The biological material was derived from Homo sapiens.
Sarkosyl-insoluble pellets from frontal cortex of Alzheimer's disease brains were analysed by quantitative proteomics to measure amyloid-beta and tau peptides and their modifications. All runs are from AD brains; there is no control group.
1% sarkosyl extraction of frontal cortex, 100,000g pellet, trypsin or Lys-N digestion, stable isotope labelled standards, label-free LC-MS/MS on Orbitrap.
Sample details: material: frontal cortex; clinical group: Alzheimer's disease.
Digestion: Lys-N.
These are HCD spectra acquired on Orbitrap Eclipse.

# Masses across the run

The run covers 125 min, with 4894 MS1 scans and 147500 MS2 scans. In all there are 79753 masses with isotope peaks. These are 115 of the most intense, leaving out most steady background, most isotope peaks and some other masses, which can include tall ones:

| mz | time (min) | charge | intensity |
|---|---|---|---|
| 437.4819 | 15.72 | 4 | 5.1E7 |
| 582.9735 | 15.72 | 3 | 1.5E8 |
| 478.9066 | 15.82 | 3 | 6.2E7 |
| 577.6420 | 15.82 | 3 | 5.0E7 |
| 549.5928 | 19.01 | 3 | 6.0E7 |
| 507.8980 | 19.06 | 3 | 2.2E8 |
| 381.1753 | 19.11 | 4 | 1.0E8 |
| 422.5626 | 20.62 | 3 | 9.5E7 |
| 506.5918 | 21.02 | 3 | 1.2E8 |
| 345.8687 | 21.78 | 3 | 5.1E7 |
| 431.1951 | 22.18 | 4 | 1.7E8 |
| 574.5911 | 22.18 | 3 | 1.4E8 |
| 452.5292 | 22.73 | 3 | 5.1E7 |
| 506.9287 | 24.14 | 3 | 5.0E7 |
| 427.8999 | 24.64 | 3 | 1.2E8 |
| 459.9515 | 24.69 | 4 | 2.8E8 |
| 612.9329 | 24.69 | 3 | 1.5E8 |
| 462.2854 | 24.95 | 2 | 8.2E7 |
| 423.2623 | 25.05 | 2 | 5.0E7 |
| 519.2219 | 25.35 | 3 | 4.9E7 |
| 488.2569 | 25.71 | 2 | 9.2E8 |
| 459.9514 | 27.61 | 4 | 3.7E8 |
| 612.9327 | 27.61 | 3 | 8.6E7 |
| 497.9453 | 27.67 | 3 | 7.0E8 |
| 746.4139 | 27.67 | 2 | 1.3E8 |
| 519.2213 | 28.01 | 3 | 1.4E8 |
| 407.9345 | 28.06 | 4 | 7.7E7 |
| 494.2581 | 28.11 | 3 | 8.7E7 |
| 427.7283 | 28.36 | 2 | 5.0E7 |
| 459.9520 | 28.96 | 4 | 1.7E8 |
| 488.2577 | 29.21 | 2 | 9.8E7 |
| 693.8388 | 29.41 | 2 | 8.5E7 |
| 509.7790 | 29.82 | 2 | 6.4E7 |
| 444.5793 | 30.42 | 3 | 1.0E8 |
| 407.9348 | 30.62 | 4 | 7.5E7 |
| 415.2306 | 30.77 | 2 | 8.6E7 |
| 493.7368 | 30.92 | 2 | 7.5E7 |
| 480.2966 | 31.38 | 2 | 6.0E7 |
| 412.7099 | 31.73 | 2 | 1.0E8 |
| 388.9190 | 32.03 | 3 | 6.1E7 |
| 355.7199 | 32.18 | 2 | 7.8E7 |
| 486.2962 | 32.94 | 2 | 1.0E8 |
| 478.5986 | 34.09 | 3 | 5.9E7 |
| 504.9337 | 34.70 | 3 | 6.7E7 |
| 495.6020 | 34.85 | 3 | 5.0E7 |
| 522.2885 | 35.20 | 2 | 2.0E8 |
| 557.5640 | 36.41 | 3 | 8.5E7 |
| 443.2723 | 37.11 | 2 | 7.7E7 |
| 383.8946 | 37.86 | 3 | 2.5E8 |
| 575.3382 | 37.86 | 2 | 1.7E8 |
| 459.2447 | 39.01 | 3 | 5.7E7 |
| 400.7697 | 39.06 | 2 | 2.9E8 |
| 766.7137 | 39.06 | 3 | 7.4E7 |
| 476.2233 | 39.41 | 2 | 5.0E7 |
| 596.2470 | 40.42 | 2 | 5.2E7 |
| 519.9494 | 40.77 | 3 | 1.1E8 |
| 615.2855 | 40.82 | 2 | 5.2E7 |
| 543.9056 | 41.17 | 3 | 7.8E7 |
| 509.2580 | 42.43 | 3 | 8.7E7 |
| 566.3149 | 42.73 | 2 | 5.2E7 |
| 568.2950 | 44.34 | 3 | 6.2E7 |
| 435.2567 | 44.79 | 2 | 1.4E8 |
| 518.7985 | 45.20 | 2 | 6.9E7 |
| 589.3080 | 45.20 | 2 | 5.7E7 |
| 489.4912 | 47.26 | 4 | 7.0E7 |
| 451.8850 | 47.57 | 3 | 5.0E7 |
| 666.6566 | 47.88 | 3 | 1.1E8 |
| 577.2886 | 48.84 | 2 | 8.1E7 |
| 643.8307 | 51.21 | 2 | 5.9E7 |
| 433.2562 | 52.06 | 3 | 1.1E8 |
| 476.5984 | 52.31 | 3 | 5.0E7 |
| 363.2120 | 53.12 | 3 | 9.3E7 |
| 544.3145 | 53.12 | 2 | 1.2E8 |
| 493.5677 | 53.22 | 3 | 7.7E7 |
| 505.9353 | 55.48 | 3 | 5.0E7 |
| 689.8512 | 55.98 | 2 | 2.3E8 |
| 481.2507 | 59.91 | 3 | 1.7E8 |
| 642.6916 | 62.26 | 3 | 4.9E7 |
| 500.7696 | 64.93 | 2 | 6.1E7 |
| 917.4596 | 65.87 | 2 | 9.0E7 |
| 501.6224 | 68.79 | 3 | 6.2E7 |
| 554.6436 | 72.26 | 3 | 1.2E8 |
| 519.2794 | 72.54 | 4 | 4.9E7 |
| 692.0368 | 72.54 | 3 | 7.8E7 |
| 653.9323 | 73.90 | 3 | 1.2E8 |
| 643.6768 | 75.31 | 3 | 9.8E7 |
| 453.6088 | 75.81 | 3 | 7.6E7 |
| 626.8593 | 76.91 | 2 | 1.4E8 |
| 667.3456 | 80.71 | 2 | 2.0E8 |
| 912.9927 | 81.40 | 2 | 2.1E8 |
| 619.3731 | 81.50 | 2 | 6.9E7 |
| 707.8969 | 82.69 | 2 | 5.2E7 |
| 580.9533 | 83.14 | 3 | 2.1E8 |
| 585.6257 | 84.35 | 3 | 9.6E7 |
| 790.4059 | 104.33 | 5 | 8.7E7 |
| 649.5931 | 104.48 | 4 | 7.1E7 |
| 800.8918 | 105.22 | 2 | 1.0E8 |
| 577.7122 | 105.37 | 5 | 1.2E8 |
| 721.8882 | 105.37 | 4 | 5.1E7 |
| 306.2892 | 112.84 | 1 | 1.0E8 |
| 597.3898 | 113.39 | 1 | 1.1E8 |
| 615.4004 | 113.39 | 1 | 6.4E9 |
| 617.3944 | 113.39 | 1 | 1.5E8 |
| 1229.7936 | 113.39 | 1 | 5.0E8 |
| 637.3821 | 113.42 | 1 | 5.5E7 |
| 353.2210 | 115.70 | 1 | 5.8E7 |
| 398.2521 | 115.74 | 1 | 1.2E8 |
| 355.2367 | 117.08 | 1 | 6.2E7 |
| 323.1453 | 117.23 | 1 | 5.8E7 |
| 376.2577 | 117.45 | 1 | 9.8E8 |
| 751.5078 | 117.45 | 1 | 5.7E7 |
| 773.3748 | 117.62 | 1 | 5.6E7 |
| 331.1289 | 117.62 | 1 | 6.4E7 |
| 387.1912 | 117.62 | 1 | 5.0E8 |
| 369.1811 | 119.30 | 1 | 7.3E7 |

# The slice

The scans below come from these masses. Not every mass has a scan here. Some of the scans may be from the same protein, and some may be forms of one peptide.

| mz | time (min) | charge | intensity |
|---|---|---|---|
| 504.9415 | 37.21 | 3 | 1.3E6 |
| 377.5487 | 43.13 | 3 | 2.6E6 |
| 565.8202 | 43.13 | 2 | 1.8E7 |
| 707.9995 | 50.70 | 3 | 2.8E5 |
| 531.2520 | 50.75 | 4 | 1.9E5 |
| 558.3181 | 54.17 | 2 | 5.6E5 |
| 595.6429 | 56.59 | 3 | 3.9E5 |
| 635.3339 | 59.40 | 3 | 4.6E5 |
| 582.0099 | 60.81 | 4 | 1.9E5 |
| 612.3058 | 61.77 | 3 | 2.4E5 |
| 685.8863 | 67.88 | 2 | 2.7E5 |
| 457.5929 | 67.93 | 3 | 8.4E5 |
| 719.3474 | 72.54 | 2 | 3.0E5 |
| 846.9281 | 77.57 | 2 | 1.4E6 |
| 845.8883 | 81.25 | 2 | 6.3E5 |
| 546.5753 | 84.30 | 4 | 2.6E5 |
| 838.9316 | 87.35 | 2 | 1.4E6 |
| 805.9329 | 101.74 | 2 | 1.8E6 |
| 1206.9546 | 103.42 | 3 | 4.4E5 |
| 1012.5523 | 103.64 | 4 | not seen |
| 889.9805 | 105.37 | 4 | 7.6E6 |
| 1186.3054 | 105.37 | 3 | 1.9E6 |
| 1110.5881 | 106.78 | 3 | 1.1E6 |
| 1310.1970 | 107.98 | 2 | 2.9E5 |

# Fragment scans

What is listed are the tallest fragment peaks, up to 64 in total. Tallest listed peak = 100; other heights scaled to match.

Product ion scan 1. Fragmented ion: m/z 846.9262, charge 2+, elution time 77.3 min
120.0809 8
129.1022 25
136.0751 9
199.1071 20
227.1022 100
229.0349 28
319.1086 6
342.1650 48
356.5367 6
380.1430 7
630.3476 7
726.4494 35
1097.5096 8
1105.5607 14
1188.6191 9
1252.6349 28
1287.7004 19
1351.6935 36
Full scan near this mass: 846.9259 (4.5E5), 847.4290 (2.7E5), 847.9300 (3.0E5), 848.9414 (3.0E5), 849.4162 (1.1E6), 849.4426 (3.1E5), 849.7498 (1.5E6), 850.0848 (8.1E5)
Candidate: KGINTLVTYDM[Oxidation]VPEP
Estimated confidence: low
Close rivals: nothing close
From: Cytochrome c oxidase subunit 5A, mitochondrial (COX5A, P20674), if the peptide is right
Identified fragments:
136.0751	Imm-Y
227.1022	y2-H2O
342.1650	y3
380.1430	int. TYD
726.4494	b7
1188.6191	b11-CH4SO
1252.6349	b11
1287.7004	b12-CH4SO
1351.6935	b12

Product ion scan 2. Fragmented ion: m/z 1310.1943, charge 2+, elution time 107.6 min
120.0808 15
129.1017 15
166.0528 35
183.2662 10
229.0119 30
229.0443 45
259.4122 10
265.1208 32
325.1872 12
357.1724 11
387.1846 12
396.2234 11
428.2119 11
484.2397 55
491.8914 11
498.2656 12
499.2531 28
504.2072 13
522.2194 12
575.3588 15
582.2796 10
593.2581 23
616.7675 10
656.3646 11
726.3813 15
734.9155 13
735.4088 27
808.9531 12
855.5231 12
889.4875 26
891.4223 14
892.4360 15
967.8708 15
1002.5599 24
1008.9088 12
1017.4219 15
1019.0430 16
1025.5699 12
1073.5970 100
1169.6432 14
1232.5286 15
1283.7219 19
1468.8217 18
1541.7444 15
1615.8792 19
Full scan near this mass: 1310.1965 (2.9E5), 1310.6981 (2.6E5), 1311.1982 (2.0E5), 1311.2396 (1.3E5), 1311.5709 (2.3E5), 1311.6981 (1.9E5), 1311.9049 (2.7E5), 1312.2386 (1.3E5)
Candidate: KLAYVAAGDLAPINAFIGGLAAQEVM[Oxidation]
Estimated confidence: high
Close rivals: nothing close
From: Ubiquitin-like modifier-activating enzyme 1 (UBA1, P22314)
Identified fragments:
120.0808	Imm-F
166.0528	y1
265.1208	y2
325.1872	int. PIN
396.2234	int. APIN
428.2119	int. AQEV
504.2072	y4-H2O
522.2194	y4
575.3588	b5
593.2581	y5
734.9155	b15++
891.4223	y9
1002.5599	b10
1073.5970	b11
1283.7219	b13
1468.8217	b15
1615.8792	b16

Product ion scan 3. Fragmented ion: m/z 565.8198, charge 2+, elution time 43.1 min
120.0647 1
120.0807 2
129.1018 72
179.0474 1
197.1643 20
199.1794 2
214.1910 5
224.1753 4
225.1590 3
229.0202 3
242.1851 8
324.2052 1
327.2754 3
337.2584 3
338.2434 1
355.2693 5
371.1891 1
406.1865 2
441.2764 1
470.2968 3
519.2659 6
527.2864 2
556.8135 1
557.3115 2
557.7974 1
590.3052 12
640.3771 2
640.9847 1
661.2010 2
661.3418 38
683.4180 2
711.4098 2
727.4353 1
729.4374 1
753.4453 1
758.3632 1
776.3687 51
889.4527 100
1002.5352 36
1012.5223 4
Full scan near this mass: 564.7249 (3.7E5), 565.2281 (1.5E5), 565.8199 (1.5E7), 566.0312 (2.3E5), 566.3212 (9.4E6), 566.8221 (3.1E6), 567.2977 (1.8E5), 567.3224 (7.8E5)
Candidate: KIIDAALRAC[Carbamidomethyl]
Estimated confidence: very high
Close rivals: nothing close
From: Cytochrome c oxidase subunit 5A, mitochondrial (COX5A, P20674)
Identified fragments:
179.0474	y1
214.1910	a2
224.1753	b2-H2O
225.1590	b2-NH3
242.1851	b2
327.2754	a3
337.2584	b3-H2O
338.2434	b3-NH3
355.2693	b3
371.1891	int. IDAA
406.1865	y3
441.2764	b8++
470.2968	b4
519.2659	y4
556.8135	prec-H2O++
590.3052	y5
661.3418	y6
758.3632	y7-H2O
776.3687	y7
889.4527	y8
1002.5352	y9

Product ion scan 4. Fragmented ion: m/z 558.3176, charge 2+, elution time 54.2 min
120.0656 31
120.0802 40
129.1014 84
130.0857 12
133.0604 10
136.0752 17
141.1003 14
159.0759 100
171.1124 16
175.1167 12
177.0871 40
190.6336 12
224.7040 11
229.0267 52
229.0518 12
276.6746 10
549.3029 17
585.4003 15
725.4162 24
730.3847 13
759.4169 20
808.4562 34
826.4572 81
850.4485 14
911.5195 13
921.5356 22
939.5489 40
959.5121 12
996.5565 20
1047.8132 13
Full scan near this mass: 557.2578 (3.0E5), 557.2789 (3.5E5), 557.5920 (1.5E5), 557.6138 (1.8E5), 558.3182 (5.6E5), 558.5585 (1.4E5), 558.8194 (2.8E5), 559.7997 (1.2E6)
Candidate: KPLLESGTLGT
Estimated confidence: high
Close rivals: nothing close
From: Ubiquitin-like modifier-activating enzyme 1 (UBA1, P22314)
Identified fragments:
120.0656	y1
159.0759	y2-H2O
171.1124	int. LG
177.0871	y2
549.3029	prec-H2O++
725.4162	b7
808.4562	b8-H2O
826.4572	b8
921.5356	b9-H2O
939.5489	b9
996.5565	b10

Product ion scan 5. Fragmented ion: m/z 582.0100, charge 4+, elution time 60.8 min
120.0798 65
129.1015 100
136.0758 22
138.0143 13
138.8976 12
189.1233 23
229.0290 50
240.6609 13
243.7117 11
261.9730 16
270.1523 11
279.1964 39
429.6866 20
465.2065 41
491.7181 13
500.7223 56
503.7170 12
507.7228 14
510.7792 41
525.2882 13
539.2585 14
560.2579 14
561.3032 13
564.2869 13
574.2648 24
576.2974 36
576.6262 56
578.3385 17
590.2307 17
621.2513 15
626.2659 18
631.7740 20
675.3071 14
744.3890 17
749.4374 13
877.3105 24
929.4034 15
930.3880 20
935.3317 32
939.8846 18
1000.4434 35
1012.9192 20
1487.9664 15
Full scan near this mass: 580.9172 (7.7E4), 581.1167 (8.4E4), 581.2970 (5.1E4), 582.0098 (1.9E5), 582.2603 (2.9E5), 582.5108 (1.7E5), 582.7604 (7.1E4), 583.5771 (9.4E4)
Candidate: KSGEHDFGAAFDGDGDRNM[Oxidation]ILG
Estimated confidence: high
Close rivals: nothing close
From: Phosphoglucomutase-1 (PGM1, P36871)
Identified fragments:
120.0798	Imm-F
189.1233	y2
429.6866	b8++
465.2065	b9++
491.7181	b10-H2O++
500.7223	b10++
539.2585	b5
574.2648	b11++
626.2659	b18+++
631.7740	b12++
929.4034	b9
930.3880	b18-NH3++
1000.4434	b10

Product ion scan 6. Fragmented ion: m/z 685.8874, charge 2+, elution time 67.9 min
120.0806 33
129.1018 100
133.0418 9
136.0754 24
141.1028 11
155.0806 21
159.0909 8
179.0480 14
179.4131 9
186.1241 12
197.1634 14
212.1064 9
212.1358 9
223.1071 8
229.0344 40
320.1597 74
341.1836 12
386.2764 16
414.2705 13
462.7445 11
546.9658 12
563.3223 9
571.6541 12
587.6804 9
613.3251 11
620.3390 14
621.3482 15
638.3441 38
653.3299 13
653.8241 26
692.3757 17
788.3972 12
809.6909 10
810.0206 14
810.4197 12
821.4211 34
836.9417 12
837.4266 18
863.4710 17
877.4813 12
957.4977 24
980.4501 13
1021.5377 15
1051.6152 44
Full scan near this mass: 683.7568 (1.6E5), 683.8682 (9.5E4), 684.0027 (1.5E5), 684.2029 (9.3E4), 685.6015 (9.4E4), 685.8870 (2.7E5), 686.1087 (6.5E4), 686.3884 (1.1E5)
Candidate: KATLPSPDKLPGF
Estimated confidence: high
Close rivals: nothing close
From: Ubiquitin-like modifier-activating enzyme 1 (UBA1, P22314)
Identified fragments:
120.0806	Imm-F
223.1071	y2
320.1597	y3
341.1836	int. PDK
386.2764	a4
414.2705	b4
613.3251	y12-NH3++
957.4977	y9
1051.6152	b10

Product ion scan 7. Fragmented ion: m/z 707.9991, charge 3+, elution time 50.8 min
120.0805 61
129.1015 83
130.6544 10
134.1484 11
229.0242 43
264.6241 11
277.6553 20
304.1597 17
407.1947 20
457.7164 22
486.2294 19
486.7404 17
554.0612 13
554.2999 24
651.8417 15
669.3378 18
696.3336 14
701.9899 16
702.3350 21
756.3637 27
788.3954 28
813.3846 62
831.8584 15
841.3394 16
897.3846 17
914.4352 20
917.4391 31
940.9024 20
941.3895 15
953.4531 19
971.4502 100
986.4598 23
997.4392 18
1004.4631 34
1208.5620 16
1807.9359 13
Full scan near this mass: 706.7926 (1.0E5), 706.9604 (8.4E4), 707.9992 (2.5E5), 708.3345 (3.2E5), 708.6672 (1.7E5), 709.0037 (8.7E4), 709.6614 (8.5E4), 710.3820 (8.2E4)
Candidate: KLSLC[Carbamidomethyl]GEESFGTGSDHIRE
Estimated confidence: very high
Close rivals: nothing close
From: Phosphoglucomutase-1 (PGM1, P36871)
Identified fragments:
120.0805	Imm-F
277.6553	y4++
304.1597	y2
407.1947	y7++
457.7164	y8++
486.2294	y9++
554.2999	y4
669.3378	y5
701.9899	prec-H2O+++
702.3350	prec-NH3+++
756.3637	y6
788.3954	b7
813.3846	y7
831.8584	y15-H2O++
897.3846	y16++
914.4352	y8
917.4391	b8
940.9024	y17++
953.4531	y9-H2O
971.4502	y9
986.4598	b9-H2O
997.4392	y18++
1004.4631	b9
1208.5620	b11

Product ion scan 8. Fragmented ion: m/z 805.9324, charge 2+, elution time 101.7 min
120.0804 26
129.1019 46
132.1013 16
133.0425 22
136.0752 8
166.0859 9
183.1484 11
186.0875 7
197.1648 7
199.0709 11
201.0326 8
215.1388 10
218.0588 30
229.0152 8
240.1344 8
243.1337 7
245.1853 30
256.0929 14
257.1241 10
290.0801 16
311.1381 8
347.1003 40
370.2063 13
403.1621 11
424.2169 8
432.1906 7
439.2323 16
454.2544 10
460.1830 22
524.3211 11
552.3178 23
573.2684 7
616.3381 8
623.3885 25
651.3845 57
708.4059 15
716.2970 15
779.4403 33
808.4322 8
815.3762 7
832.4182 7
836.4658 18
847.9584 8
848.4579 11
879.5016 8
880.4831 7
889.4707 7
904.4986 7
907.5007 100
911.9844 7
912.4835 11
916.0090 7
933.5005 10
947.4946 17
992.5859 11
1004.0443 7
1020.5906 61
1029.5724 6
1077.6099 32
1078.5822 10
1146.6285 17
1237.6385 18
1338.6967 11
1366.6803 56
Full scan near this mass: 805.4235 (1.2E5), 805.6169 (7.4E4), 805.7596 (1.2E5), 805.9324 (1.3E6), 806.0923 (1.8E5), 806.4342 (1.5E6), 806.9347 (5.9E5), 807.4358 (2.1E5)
Candidate: KYFLVGAGAIGC[Carbamidomethyl]ELL
Estimated confidence: very high
Close rivals: nothing close
From: Ubiquitin-like modifier-activating enzyme 1 (UBA1, P22314)
Identified fragments:
120.0804	Imm-F
132.1013	y1
133.0425	Imm-C(cam)
136.0752	Imm-Y
186.0875	int. GAG
215.1388	int. EL-CO
218.0588	int. GC[Carbamidomethyl]
243.1337	int. EL
245.1853	y2
257.1241	int. GAGA
290.0801	int. C[Carbamidomethyl]E
311.1381	int. YF
347.1003	int. GC[Carbamidomethyl]E
403.1621	int. C[Carbamidomethyl]EL
439.2323	b3
454.2544	b9++
460.1830	int. IGC[Carbamidomethyl]E
524.3211	a4
552.3178	b4
573.2684	y5-H2O
623.3885	a5
651.3845	b5
708.4059	b6
779.4403	b7
832.4182	y8
836.4658	b8
879.5016	a9
907.5007	b9
992.5859	a10
1020.5906	b10
1077.6099	b11
1237.6385	b12
1366.6803	b13

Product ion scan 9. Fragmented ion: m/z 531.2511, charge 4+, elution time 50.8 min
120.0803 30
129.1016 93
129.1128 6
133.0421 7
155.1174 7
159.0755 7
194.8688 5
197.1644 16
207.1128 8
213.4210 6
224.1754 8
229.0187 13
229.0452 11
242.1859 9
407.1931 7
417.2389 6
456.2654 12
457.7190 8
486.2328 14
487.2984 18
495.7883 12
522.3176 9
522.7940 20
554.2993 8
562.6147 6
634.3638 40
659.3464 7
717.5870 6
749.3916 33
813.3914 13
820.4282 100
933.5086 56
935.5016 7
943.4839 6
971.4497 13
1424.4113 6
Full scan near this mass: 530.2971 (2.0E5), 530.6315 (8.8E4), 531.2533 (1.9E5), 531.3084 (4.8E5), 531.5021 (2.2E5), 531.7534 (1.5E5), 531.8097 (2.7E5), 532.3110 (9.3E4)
The same neutral mass as scan 7, in a different charge state and at about the same time. Shared peaks include scan 7's y4, y7, y7++, y8++, y9 and y9++.
Candidate: KLSLC[Carbamidomethyl]GEESFGTGSDHIRE
Estimated confidence: high
Close rivals: nothing close
From: Phosphoglucomutase-1 (PGM1, P36871)
Identified fragments:
120.0803	Imm-F
129.1128	Imm-R
133.0421	Imm-C(cam)
224.1754	b2-H2O
242.1859	b2
407.1931	y7++
417.2389	y3
457.7190	y8++
486.2328	y9++
554.2993	y4
659.3464	b6
813.3914	y7
971.4497	y9
Likely also present: KLADFGLARA, 2+, precursor 531.31. Ions: y5 487.2984, y6 634.3638, y7 749.3916, y8 820.4282, y9 933.5086

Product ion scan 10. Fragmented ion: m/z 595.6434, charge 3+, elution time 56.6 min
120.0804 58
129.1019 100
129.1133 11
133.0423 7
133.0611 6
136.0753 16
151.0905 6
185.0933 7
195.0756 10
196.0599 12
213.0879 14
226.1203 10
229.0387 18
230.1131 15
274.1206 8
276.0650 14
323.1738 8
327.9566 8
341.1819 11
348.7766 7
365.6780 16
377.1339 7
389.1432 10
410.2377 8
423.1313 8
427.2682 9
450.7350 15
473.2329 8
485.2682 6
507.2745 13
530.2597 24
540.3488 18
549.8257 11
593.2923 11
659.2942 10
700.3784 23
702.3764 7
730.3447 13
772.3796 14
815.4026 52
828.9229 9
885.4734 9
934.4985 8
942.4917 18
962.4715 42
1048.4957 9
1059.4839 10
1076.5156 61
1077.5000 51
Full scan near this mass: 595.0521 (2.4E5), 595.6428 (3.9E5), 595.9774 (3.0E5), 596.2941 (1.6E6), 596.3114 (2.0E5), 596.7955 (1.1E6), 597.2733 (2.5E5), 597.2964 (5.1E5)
Candidate: KTSEFHLGLIEGPDKN
Estimated confidence: very high
Close rivals: nothing close
From: Isoform 3 of Microtubule-associated protein 4 (MAP4, P27816-3)
Identified fragments:
120.0804	Imm-F
133.0611	y1
341.1819	int. PDK
365.6780	b6++
450.7350	b8++
473.2329	y4
507.2745	b9++
530.2597	y5
593.2923	b5
659.2942	y6
730.3447	b6
772.3796	y7
828.9229	y15++
885.4734	y8
942.4917	y9

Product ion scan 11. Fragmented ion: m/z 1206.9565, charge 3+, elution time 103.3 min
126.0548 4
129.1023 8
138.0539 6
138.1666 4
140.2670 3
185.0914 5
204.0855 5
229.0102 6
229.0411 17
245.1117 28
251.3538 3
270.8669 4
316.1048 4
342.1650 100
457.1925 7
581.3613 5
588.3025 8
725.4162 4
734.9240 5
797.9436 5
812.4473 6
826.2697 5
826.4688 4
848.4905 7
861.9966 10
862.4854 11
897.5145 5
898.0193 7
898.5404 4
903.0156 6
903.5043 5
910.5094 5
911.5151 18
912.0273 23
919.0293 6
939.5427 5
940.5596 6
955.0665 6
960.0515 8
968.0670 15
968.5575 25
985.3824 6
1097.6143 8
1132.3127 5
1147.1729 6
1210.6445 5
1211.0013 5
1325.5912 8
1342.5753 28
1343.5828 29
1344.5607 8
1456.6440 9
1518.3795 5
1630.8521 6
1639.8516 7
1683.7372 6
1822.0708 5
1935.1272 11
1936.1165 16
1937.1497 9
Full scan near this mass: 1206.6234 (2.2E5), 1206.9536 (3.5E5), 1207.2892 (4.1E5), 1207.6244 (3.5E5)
Candidate: KPLLESGTLGTKGNVQVVIPFLTESYSSSQDPPE at M+1
Estimated confidence: high
Close rivals: nothing close
From: Ubiquitin-like modifier-activating enzyme 1 (UBA1, P22314)
Identified fragments:
245.1117	y2
342.1650	y3
457.1925	y4
581.3613	b5
588.3025	int. PFLTE
725.4162	b7
812.4473	b16++
826.4688	b8
861.9966	b17++
903.0156	b18-NH3++
911.5151	b18++
939.5427	b9
968.0670	b19++
1097.6143	b11
1683.7372	y15
1822.0708	b18
1935.1272	b19
1936.1165	b19 isotope

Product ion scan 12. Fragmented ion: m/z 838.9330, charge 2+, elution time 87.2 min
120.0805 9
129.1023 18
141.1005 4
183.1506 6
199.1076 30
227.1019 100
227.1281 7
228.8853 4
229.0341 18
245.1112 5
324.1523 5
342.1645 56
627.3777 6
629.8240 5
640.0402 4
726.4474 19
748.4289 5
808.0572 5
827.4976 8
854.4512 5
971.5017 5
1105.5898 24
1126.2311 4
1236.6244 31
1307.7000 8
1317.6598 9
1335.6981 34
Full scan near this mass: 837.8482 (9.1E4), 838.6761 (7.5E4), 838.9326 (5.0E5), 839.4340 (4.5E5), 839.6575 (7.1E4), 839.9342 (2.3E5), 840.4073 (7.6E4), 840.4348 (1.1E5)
Candidate: KGINTLVTYDMVPEP
Estimated confidence: very high
Close rivals: nothing close
From: Cytochrome c oxidase subunit 5A, mitochondrial (COX5A, P20674)
Identified fragments:
227.1019	y2-H2O
245.1112	y2
324.1523	y3-H2O
342.1645	y3
627.3777	b6
726.4474	b7
827.4976	b8
1105.5898	b10
1236.6244	b11
1307.7000	a12
1335.6981	b12

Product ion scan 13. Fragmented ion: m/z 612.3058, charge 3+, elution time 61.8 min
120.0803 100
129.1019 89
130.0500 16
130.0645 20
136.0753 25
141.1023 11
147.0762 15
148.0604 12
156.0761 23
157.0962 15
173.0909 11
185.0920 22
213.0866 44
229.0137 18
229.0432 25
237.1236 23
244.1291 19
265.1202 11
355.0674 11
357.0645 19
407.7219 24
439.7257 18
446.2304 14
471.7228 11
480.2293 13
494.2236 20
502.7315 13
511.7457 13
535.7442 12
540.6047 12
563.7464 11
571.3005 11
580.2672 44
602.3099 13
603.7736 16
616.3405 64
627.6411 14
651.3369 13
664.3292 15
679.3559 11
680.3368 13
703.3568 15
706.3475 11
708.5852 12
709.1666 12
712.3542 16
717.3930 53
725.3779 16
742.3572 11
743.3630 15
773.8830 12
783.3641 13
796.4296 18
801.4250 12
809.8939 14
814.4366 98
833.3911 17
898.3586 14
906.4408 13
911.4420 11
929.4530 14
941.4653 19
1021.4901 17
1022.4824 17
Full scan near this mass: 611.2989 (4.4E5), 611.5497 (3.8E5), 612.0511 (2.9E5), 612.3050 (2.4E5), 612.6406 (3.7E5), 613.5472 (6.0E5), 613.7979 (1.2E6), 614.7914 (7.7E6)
Candidate: KDKWSNFDPTGLERAA
Estimated confidence: high
Close rivals: nothing close
From: ATPase family AAA domain-containing protein 3A (ATAD3A, Q9NVI7) (or a close relative)
Identified fragments:
120.0803	Imm-F
244.1291	b2
407.7219	y8++
446.2304	y4
502.7315	b8-NH3++
616.3405	y6
717.3930	y7
742.3572	b6-NH3
796.4296	y8-H2O
814.4366	y8
906.4408	b7
911.4420	y9-H2O
929.4530	y9
1021.4901	b8

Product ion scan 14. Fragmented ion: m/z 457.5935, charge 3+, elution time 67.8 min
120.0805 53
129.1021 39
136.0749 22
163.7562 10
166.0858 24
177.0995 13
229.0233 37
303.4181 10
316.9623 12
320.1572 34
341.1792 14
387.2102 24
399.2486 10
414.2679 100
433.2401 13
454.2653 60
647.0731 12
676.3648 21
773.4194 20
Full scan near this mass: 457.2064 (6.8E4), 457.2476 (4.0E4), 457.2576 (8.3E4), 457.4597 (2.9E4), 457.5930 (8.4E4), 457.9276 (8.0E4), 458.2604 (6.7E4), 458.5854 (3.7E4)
Candidate: KATLPSPDKLPGF
Estimated confidence: very high
Close rivals: nothing close
From: Ubiquitin-like modifier-activating enzyme 1 (UBA1, P22314)
Identified fragments:
120.0805	Imm-F
166.0858	y1
320.1572	y3
341.1792	int. PDK
387.2102	y7++
414.2679	b4
433.2401	y4
454.2653	int. PDKL
676.3648	y6
773.4194	y7

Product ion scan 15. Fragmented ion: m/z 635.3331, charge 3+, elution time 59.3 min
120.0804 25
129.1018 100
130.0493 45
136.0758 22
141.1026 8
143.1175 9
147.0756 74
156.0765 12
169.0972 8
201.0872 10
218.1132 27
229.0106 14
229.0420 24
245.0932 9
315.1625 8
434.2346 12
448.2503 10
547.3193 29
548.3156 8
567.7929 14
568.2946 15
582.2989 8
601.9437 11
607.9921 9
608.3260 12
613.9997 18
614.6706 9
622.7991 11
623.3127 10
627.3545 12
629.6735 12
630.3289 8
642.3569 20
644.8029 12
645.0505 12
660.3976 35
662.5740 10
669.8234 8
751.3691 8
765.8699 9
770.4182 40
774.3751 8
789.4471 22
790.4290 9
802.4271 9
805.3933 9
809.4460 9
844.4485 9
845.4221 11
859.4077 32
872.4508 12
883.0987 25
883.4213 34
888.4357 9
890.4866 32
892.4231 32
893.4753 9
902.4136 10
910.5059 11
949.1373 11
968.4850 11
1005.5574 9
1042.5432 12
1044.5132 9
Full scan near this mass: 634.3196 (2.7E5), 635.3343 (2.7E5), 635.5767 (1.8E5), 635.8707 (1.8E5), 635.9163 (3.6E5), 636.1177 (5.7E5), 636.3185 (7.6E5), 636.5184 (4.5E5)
Candidate: KERLDQPM[Oxidation]TEIVSRVS
Estimated confidence: very high
Close rivals: nothing close
From: Ubiquitin-like modifier-activating enzyme 1 (UBA1, P22314)
Identified fragments:
434.2346	b7++
448.2503	y4
547.3193	y5
567.7929	y10++
568.2946	y10++ isotope
613.9997	prec-CH4SO+++
622.7991	b10++
623.3127	y11-NH3++
642.3569	b5
660.3976	y6
770.4182	b6
789.4471	y7
888.4357	y15++
890.4866	y8

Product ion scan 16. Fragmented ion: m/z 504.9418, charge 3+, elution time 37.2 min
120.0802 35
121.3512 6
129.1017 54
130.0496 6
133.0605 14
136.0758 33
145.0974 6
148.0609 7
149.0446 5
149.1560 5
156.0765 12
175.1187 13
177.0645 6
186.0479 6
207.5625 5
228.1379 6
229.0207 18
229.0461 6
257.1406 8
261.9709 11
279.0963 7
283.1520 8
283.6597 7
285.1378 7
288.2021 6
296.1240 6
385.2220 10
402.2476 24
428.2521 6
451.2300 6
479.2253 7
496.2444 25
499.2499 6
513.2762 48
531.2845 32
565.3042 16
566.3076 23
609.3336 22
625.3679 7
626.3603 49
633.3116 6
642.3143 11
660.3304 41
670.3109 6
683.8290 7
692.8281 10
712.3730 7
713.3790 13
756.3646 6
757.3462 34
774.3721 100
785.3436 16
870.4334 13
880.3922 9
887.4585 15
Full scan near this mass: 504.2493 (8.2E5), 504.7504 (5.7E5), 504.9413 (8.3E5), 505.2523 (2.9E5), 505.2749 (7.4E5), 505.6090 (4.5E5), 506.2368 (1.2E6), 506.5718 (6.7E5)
Candidate: KQQQLLNEENLR
Estimated confidence: very high
Close rivals: nothing close
From: ATPase family AAA domain-containing protein 3A (ATAD3A, Q9NVI7) (or a close relative)
Identified fragments:
120.0802	b2-H2O++
175.1187	y1
257.1406	b4++
288.2021	y2
385.2220	b3
402.2476	y3
496.2444	b4-NH3
513.2762	b4
531.2845	y4
609.3336	b5-NH3
626.3603	b5
642.3143	y5-H2O
660.3304	y5
756.3646	y6-H2O
757.3462	y6-NH3
774.3721	y6
870.4334	y7-NH3
887.4585	y7

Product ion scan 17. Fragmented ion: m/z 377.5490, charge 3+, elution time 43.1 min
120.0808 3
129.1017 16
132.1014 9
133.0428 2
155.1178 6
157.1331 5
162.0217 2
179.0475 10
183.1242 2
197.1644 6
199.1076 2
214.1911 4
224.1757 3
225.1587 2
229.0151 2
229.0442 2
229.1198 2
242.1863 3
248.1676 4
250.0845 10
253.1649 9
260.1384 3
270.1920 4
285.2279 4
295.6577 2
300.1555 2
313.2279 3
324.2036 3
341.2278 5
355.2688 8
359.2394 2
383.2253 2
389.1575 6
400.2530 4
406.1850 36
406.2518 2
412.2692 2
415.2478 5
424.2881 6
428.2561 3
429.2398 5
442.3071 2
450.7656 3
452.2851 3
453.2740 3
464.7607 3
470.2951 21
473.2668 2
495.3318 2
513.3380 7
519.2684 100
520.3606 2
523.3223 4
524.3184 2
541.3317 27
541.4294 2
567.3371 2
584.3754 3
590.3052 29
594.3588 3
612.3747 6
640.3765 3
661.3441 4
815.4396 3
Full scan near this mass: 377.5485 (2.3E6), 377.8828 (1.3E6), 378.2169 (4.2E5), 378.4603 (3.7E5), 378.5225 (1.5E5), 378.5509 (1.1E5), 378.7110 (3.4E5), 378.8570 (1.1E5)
The same neutral mass as scan 3, in a different charge state and at about the same time. The peaks in common include that scan's b2, b3, b4, y1, y3, y4, y5 and y6.
Candidate: KIIDAALRAC[Carbamidomethyl]
Estimated confidence: very high
Close rivals: nothing close
From: Cytochrome c oxidase subunit 5A, mitochondrial (COX5A, P20674)
Identified fragments:
133.0428	Imm-C(cam)
179.0475	y1
214.1911	a2
224.1757	b2-H2O
225.1587	b2-NH3
242.1863	b2
250.0845	y2
260.1384	y4++
270.1920	int. LR
295.6577	y5++
300.1555	int. IDA
341.2278	int. ALR
355.2688	b3
389.1575	y3-NH3
406.1850	y3
452.2851	b4-H2O
470.2951	b4
513.3380	a5
519.2684	y4
523.3223	b5-H2O
541.3317	b5
584.3754	a6
590.3052	y5
594.3588	b6-H2O
612.3747	b6
661.3441	y6

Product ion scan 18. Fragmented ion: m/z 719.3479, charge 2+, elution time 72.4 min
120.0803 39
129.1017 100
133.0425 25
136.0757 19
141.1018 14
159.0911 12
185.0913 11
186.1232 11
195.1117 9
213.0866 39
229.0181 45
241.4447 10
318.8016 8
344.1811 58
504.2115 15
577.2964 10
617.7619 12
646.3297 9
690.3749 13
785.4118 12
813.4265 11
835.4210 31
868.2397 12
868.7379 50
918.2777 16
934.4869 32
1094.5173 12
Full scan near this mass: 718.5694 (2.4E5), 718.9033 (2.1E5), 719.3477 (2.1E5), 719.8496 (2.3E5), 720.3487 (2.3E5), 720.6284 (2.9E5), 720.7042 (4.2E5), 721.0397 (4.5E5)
Candidate: KTIEEYAVC[Carbamidomethyl]PDL
Estimated confidence: high
Close rivals: nothing close
From: Phosphoglucomutase-1 (PGM1, P36871)
Identified fragments:
133.0425	Imm-C(cam)
136.0757	Imm-Y
344.1811	y3
504.2115	y4
835.4210	b7
934.4869	b8
1094.5173	b9

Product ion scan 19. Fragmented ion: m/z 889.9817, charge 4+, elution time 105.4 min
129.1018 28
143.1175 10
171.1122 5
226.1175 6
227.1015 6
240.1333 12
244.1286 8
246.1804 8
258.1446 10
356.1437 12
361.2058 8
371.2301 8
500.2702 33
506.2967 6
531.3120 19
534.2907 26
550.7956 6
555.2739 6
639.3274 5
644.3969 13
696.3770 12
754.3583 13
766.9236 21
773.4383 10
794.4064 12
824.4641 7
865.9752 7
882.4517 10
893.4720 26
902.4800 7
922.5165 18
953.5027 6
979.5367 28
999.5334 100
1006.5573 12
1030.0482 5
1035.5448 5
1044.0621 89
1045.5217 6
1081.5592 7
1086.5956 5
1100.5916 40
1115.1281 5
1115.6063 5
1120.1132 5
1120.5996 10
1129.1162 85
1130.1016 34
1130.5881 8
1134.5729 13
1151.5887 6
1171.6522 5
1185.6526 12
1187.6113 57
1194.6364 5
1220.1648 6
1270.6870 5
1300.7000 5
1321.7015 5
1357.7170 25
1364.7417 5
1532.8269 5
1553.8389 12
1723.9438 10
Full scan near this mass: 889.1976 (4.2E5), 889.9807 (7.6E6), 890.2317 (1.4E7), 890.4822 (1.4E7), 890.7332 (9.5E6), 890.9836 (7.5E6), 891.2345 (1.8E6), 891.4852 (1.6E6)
Candidate: KEIYPYVIQELRPTLNELGISTPEELGLDKV
Estimated confidence: very high
Close rivals: nothing close
From: Cytochrome c oxidase subunit 5A, mitochondrial (COX5A, P20674)
Identified fragments:
143.1175	int. LG-CO
171.1122	int. LG
227.1015	int. PE
240.1333	b2-H2O
244.1286	int. DK
246.1804	y2
258.1446	b2
356.1437	int. PEE
361.2058	y3
371.2301	b3
500.2702	y9++
506.2967	a4
531.3120	y5
534.2907	b4
550.7956	y10++
555.2739	int. PTLNE
644.3969	y6
696.3770	b17+++
766.9236	b12++
773.4383	y7
794.4064	b6
865.9752	b14++
893.4720	b7
902.4800	y8
922.5165	b15++
979.5367	b16++
999.5334	y9
1006.5573	b8
1035.5448	b17-NH3++
1044.0621	b17++
1120.1132	b19-H2O++
1120.5996	b19-NH3++
1129.1162	b19++
1185.6526	b20++
1187.6113	y11
1220.1648	b21-H2O++
1270.6870	b22-H2O++
1300.7000	y12
1357.7170	y13

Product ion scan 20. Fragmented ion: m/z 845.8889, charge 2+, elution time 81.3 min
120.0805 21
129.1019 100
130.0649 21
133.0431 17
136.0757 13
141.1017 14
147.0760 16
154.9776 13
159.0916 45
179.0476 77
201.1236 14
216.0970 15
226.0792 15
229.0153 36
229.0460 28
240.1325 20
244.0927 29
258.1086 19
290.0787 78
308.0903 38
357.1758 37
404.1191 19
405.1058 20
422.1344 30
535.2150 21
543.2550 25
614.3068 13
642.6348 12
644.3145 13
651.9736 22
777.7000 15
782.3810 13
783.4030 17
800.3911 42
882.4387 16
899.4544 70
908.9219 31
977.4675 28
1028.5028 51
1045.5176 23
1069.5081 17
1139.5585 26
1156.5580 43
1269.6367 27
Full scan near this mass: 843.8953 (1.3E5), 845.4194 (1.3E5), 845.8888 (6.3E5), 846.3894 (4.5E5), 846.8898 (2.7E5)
Candidate: KELDQWVEQLNEC[Carbamidomethyl]
Estimated confidence: very high
Close rivals: nothing close
From: Serine/threonine-protein phosphatase 2A catalytic subunit beta isoform (PPP2CB, P62714)
Identified fragments:
133.0431	Imm-C(cam)
159.0916	Imm-W
179.0476	y1
216.0970	int. DQ-CO
240.1325	b2-H2O
244.0927	int. DQ
258.1086	int. EQ
290.0787	y2-H2O
308.0903	y2
357.1758	int. LDQ
404.1191	y3-H2O
405.1058	y3-NH3
422.1344	y3
535.2150	y4
543.2550	int. LDQW
614.3068	b5
782.3810	b6-H2O
800.3911	b6
882.4387	b7-NH3
899.4544	b7
1028.5028	b8
1156.5580	b9
1269.6367	b10

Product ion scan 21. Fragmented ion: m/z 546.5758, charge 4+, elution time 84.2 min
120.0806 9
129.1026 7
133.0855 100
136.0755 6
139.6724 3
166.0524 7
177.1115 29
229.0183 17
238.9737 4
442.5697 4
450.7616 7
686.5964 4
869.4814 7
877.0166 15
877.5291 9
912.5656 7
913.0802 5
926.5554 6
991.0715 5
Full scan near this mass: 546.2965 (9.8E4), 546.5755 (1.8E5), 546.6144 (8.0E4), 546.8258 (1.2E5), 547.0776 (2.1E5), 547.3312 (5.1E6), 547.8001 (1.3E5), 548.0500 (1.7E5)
Candidate: KRLQTSSVLVSGLRGLGVEIA
Estimated confidence: low
Close rivals: nothing close
From: Ubiquitin-like modifier-activating enzyme 1 (UBA1, P22314), if the peptide is right
Identified fragments:
450.7616	b8++
877.0166	b17++
926.5554	b18++
991.0715	b19++

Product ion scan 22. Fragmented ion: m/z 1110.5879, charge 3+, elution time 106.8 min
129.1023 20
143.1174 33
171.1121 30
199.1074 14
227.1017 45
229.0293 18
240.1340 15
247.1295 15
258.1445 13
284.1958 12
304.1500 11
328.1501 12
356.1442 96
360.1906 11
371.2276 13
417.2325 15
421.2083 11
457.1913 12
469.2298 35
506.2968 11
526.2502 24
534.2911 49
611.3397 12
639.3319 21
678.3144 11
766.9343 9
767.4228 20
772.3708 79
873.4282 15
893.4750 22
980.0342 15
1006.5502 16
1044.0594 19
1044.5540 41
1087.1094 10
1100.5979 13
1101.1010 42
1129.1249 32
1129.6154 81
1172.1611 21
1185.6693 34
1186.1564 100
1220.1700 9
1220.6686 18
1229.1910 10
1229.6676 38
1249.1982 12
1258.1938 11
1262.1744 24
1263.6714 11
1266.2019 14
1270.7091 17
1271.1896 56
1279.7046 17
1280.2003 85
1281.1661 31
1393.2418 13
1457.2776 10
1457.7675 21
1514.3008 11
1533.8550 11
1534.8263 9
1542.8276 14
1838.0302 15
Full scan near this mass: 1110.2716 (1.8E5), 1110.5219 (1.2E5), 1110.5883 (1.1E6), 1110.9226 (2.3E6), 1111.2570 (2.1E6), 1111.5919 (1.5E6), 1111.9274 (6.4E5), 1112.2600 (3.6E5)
Compared with scan 19, this peptide measures about 227.16 Da lighter. The peaks in common include that scan's b3, b4, b7, b8, b12++, b17++, b19++ and b20++. Moved by the same mass: that scan's y5 to 304.1500 (y3 here), y6 to 417.2325 (y4 here), y9 to 772.3708 (y7 here).
Candidate: KEIYPYVIQELRPTLNELGISTPEELGLD
Estimated confidence: very high
Close rivals: nothing close
From: Cytochrome c oxidase subunit 5A, mitochondrial (COX5A, P20674)
Identified fragments:
240.1340	b2-H2O
247.1295	y2
258.1445	b2
284.1958	int. LGI
304.1500	y3
328.1501	int. TPE
356.1442	int. PEE
360.1906	int. PYV
371.2276	b3
417.2325	y4
457.1913	int. TPEE
469.2298	int. PEEL
506.2968	a4
526.2502	int. PEELG
534.2911	b4
639.3319	int. PEELGL
766.9343	b12++
772.3708	y7
873.4282	y8
893.4750	b7
1006.5502	b8
1044.0594	b17++
1044.5540	b17++ isotope
1100.5979	b18++
1129.1249	b19++
1185.6693	b20++
1220.1700	b21-H2O++
1220.6686	b21-NH3++
1229.1910	b21++
1263.6714	b10
1270.7091	b22-H2O++
1271.1896	b22-NH3++
1279.7046	b22++
1457.2776	b25++
1457.7675	b25++ isotope

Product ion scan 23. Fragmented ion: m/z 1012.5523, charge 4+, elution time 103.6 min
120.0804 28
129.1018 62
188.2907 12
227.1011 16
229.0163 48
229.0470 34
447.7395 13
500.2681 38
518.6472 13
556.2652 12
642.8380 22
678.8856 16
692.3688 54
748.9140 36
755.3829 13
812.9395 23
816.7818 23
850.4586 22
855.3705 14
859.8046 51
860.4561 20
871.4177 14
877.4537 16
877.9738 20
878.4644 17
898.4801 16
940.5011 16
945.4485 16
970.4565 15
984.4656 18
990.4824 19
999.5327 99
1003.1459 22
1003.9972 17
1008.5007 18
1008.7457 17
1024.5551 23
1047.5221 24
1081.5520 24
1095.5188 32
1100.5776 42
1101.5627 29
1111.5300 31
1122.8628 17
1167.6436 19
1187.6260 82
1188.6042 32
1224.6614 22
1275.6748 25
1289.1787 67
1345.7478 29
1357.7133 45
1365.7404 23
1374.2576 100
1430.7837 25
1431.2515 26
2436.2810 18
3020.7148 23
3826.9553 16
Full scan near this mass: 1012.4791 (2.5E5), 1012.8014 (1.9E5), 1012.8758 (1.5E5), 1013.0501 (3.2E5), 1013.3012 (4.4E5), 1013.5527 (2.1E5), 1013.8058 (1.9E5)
Against scan 19, the neutral mass is about 490.28 Da heavier. Shared peaks include that scan's y9, y9++, y11 and y13. Shifted by that mass, divided by the ion's charge: that scan's b4 to 1024.5551 (b9 here), b15++ to 1167.6436 (b20++ here), b16++ to 1224.6614 (b21++ here), b17++ to 1289.1787 (b22++ here), b17+++ to 859.8046 (b22+++ here).
Candidate: KAGPHKEIYPYVIQELRPTLNELGISTPEELGLDKV
Estimated confidence: high
Close rivals: nothing close
From: Cytochrome c oxidase subunit 5A, mitochondrial (COX5A, P20674)
Identified fragments:
120.0804	b3-H2O++
227.1011	int. PE
500.2681	y9++
642.8380	b11++
692.3688	b12++
748.9140	b13++
812.9395	b14++
816.7818	b21+++
859.8046	b22+++
877.4537	b15++
999.5327	y9
1024.5551	b9
1100.5776	y10
1167.6436	b20++
1187.6260	y11
1224.6614	b21++
1289.1787	b22++
1345.7478	b23++
1357.7133	y13
1365.7404	b12-H2O
1374.2576	b24++
1430.7837	b25++

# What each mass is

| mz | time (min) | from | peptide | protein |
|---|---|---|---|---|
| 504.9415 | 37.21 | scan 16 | KQQQLLNEENLR | ATAD3A (or a close relative) |
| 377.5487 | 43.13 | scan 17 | KIIDAALRAC[Carbamidomethyl] | COX5A |
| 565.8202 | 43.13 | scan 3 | KIIDAALRAC[Carbamidomethyl] | COX5A |
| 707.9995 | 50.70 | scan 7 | KLSLC[Carbamidomethyl]GEESFGTGSDHIRE | PGM1 |
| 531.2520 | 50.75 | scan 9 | KLSLC[Carbamidomethyl]GEESFGTGSDHIRE | PGM1 |
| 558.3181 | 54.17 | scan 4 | KPLLESGTLGT | UBA1 |
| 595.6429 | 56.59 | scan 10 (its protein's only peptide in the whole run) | KTSEFHLGLIEGPDKN | MAP4 (rests on one peptide) |
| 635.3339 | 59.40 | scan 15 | KERLDQPM[Oxidation]TEIVSRVS | UBA1 |
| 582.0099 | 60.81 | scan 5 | KSGEHDFGAAFDGDGDRNM[Oxidation]ILG | PGM1 |
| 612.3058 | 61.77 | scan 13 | KDKWSNFDPTGLERAA | ATAD3A (or a close relative) |
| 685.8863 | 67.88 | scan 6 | KATLPSPDKLPGF | UBA1 |
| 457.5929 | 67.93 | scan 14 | KATLPSPDKLPGF | UBA1 |
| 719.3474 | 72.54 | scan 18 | KTIEEYAVC[Carbamidomethyl]PDL | PGM1 |
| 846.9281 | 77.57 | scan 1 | KGINTLVTYDM[Oxidation]VPEP (uncertain) | COX5A, if the peptide is right |
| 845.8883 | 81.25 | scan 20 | KELDQWVEQLNEC[Carbamidomethyl] | PPP2CB |
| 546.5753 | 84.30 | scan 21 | KRLQTSSVLVSGLRGLGVEIA (uncertain) | UBA1, if the peptide is right |
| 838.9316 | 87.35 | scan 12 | KGINTLVTYDMVPEP | COX5A |
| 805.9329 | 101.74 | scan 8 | KYFLVGAGAIGC[Carbamidomethyl]ELL | UBA1 |
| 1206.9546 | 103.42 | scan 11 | KPLLESGTLGTKGNVQVVIPFLTESYSSSQDPPE at M+1 | UBA1 |
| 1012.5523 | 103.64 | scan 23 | KAGPHKEIYPYVIQELRPTLNELGISTPEELGLDKV | COX5A |
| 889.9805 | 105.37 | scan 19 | KEIYPYVIQELRPTLNELGISTPEELGLDKV | COX5A |
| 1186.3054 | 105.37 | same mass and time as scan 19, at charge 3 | KEIYPYVIQELRPTLNELGISTPEELGLDKV | COX5A |
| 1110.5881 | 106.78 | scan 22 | KEIYPYVIQELRPTLNELGISTPEELGLD | COX5A |
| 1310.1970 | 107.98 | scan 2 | KLAYVAAGDLAPINAFIGGLAAQEVM[Oxidation] | UBA1 |

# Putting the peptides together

- Scans 2, 4, 6, 8, 11, 14 and 15: 6 peptides of Ubiquitin-like modifier-activating enzyme 1 (UBA1, P22314). These scans cover residues 385-410, 470-484, 593-626, 830-842 and 1008-1023 of its 1058 residues. Scan 21 may belong here too.
- Scans 3, 12, 17, 19, 22 and 23: 5 peptides of Cytochrome c oxidase subunit 5A, mitochondrial (COX5A, P20674). These scans cover residues 72-96 and 115-150 of its 150 residues. Scan 1 may belong here too.
- Scans 5, 7, 9 and 18: 3 peptides of Phosphoglucomutase-1 (PGM1, P36871). These scans cover residues 152-163, 277-298 and 370-388 of its 562 residues.
- Scans 13 and 16: 2 peptides of ATPase family AAA domain-containing protein 3A (ATAD3A, Q9NVI7). These scans cover residues 44-59 and 146-157 of its 586 residues. Each could also come from a close relative.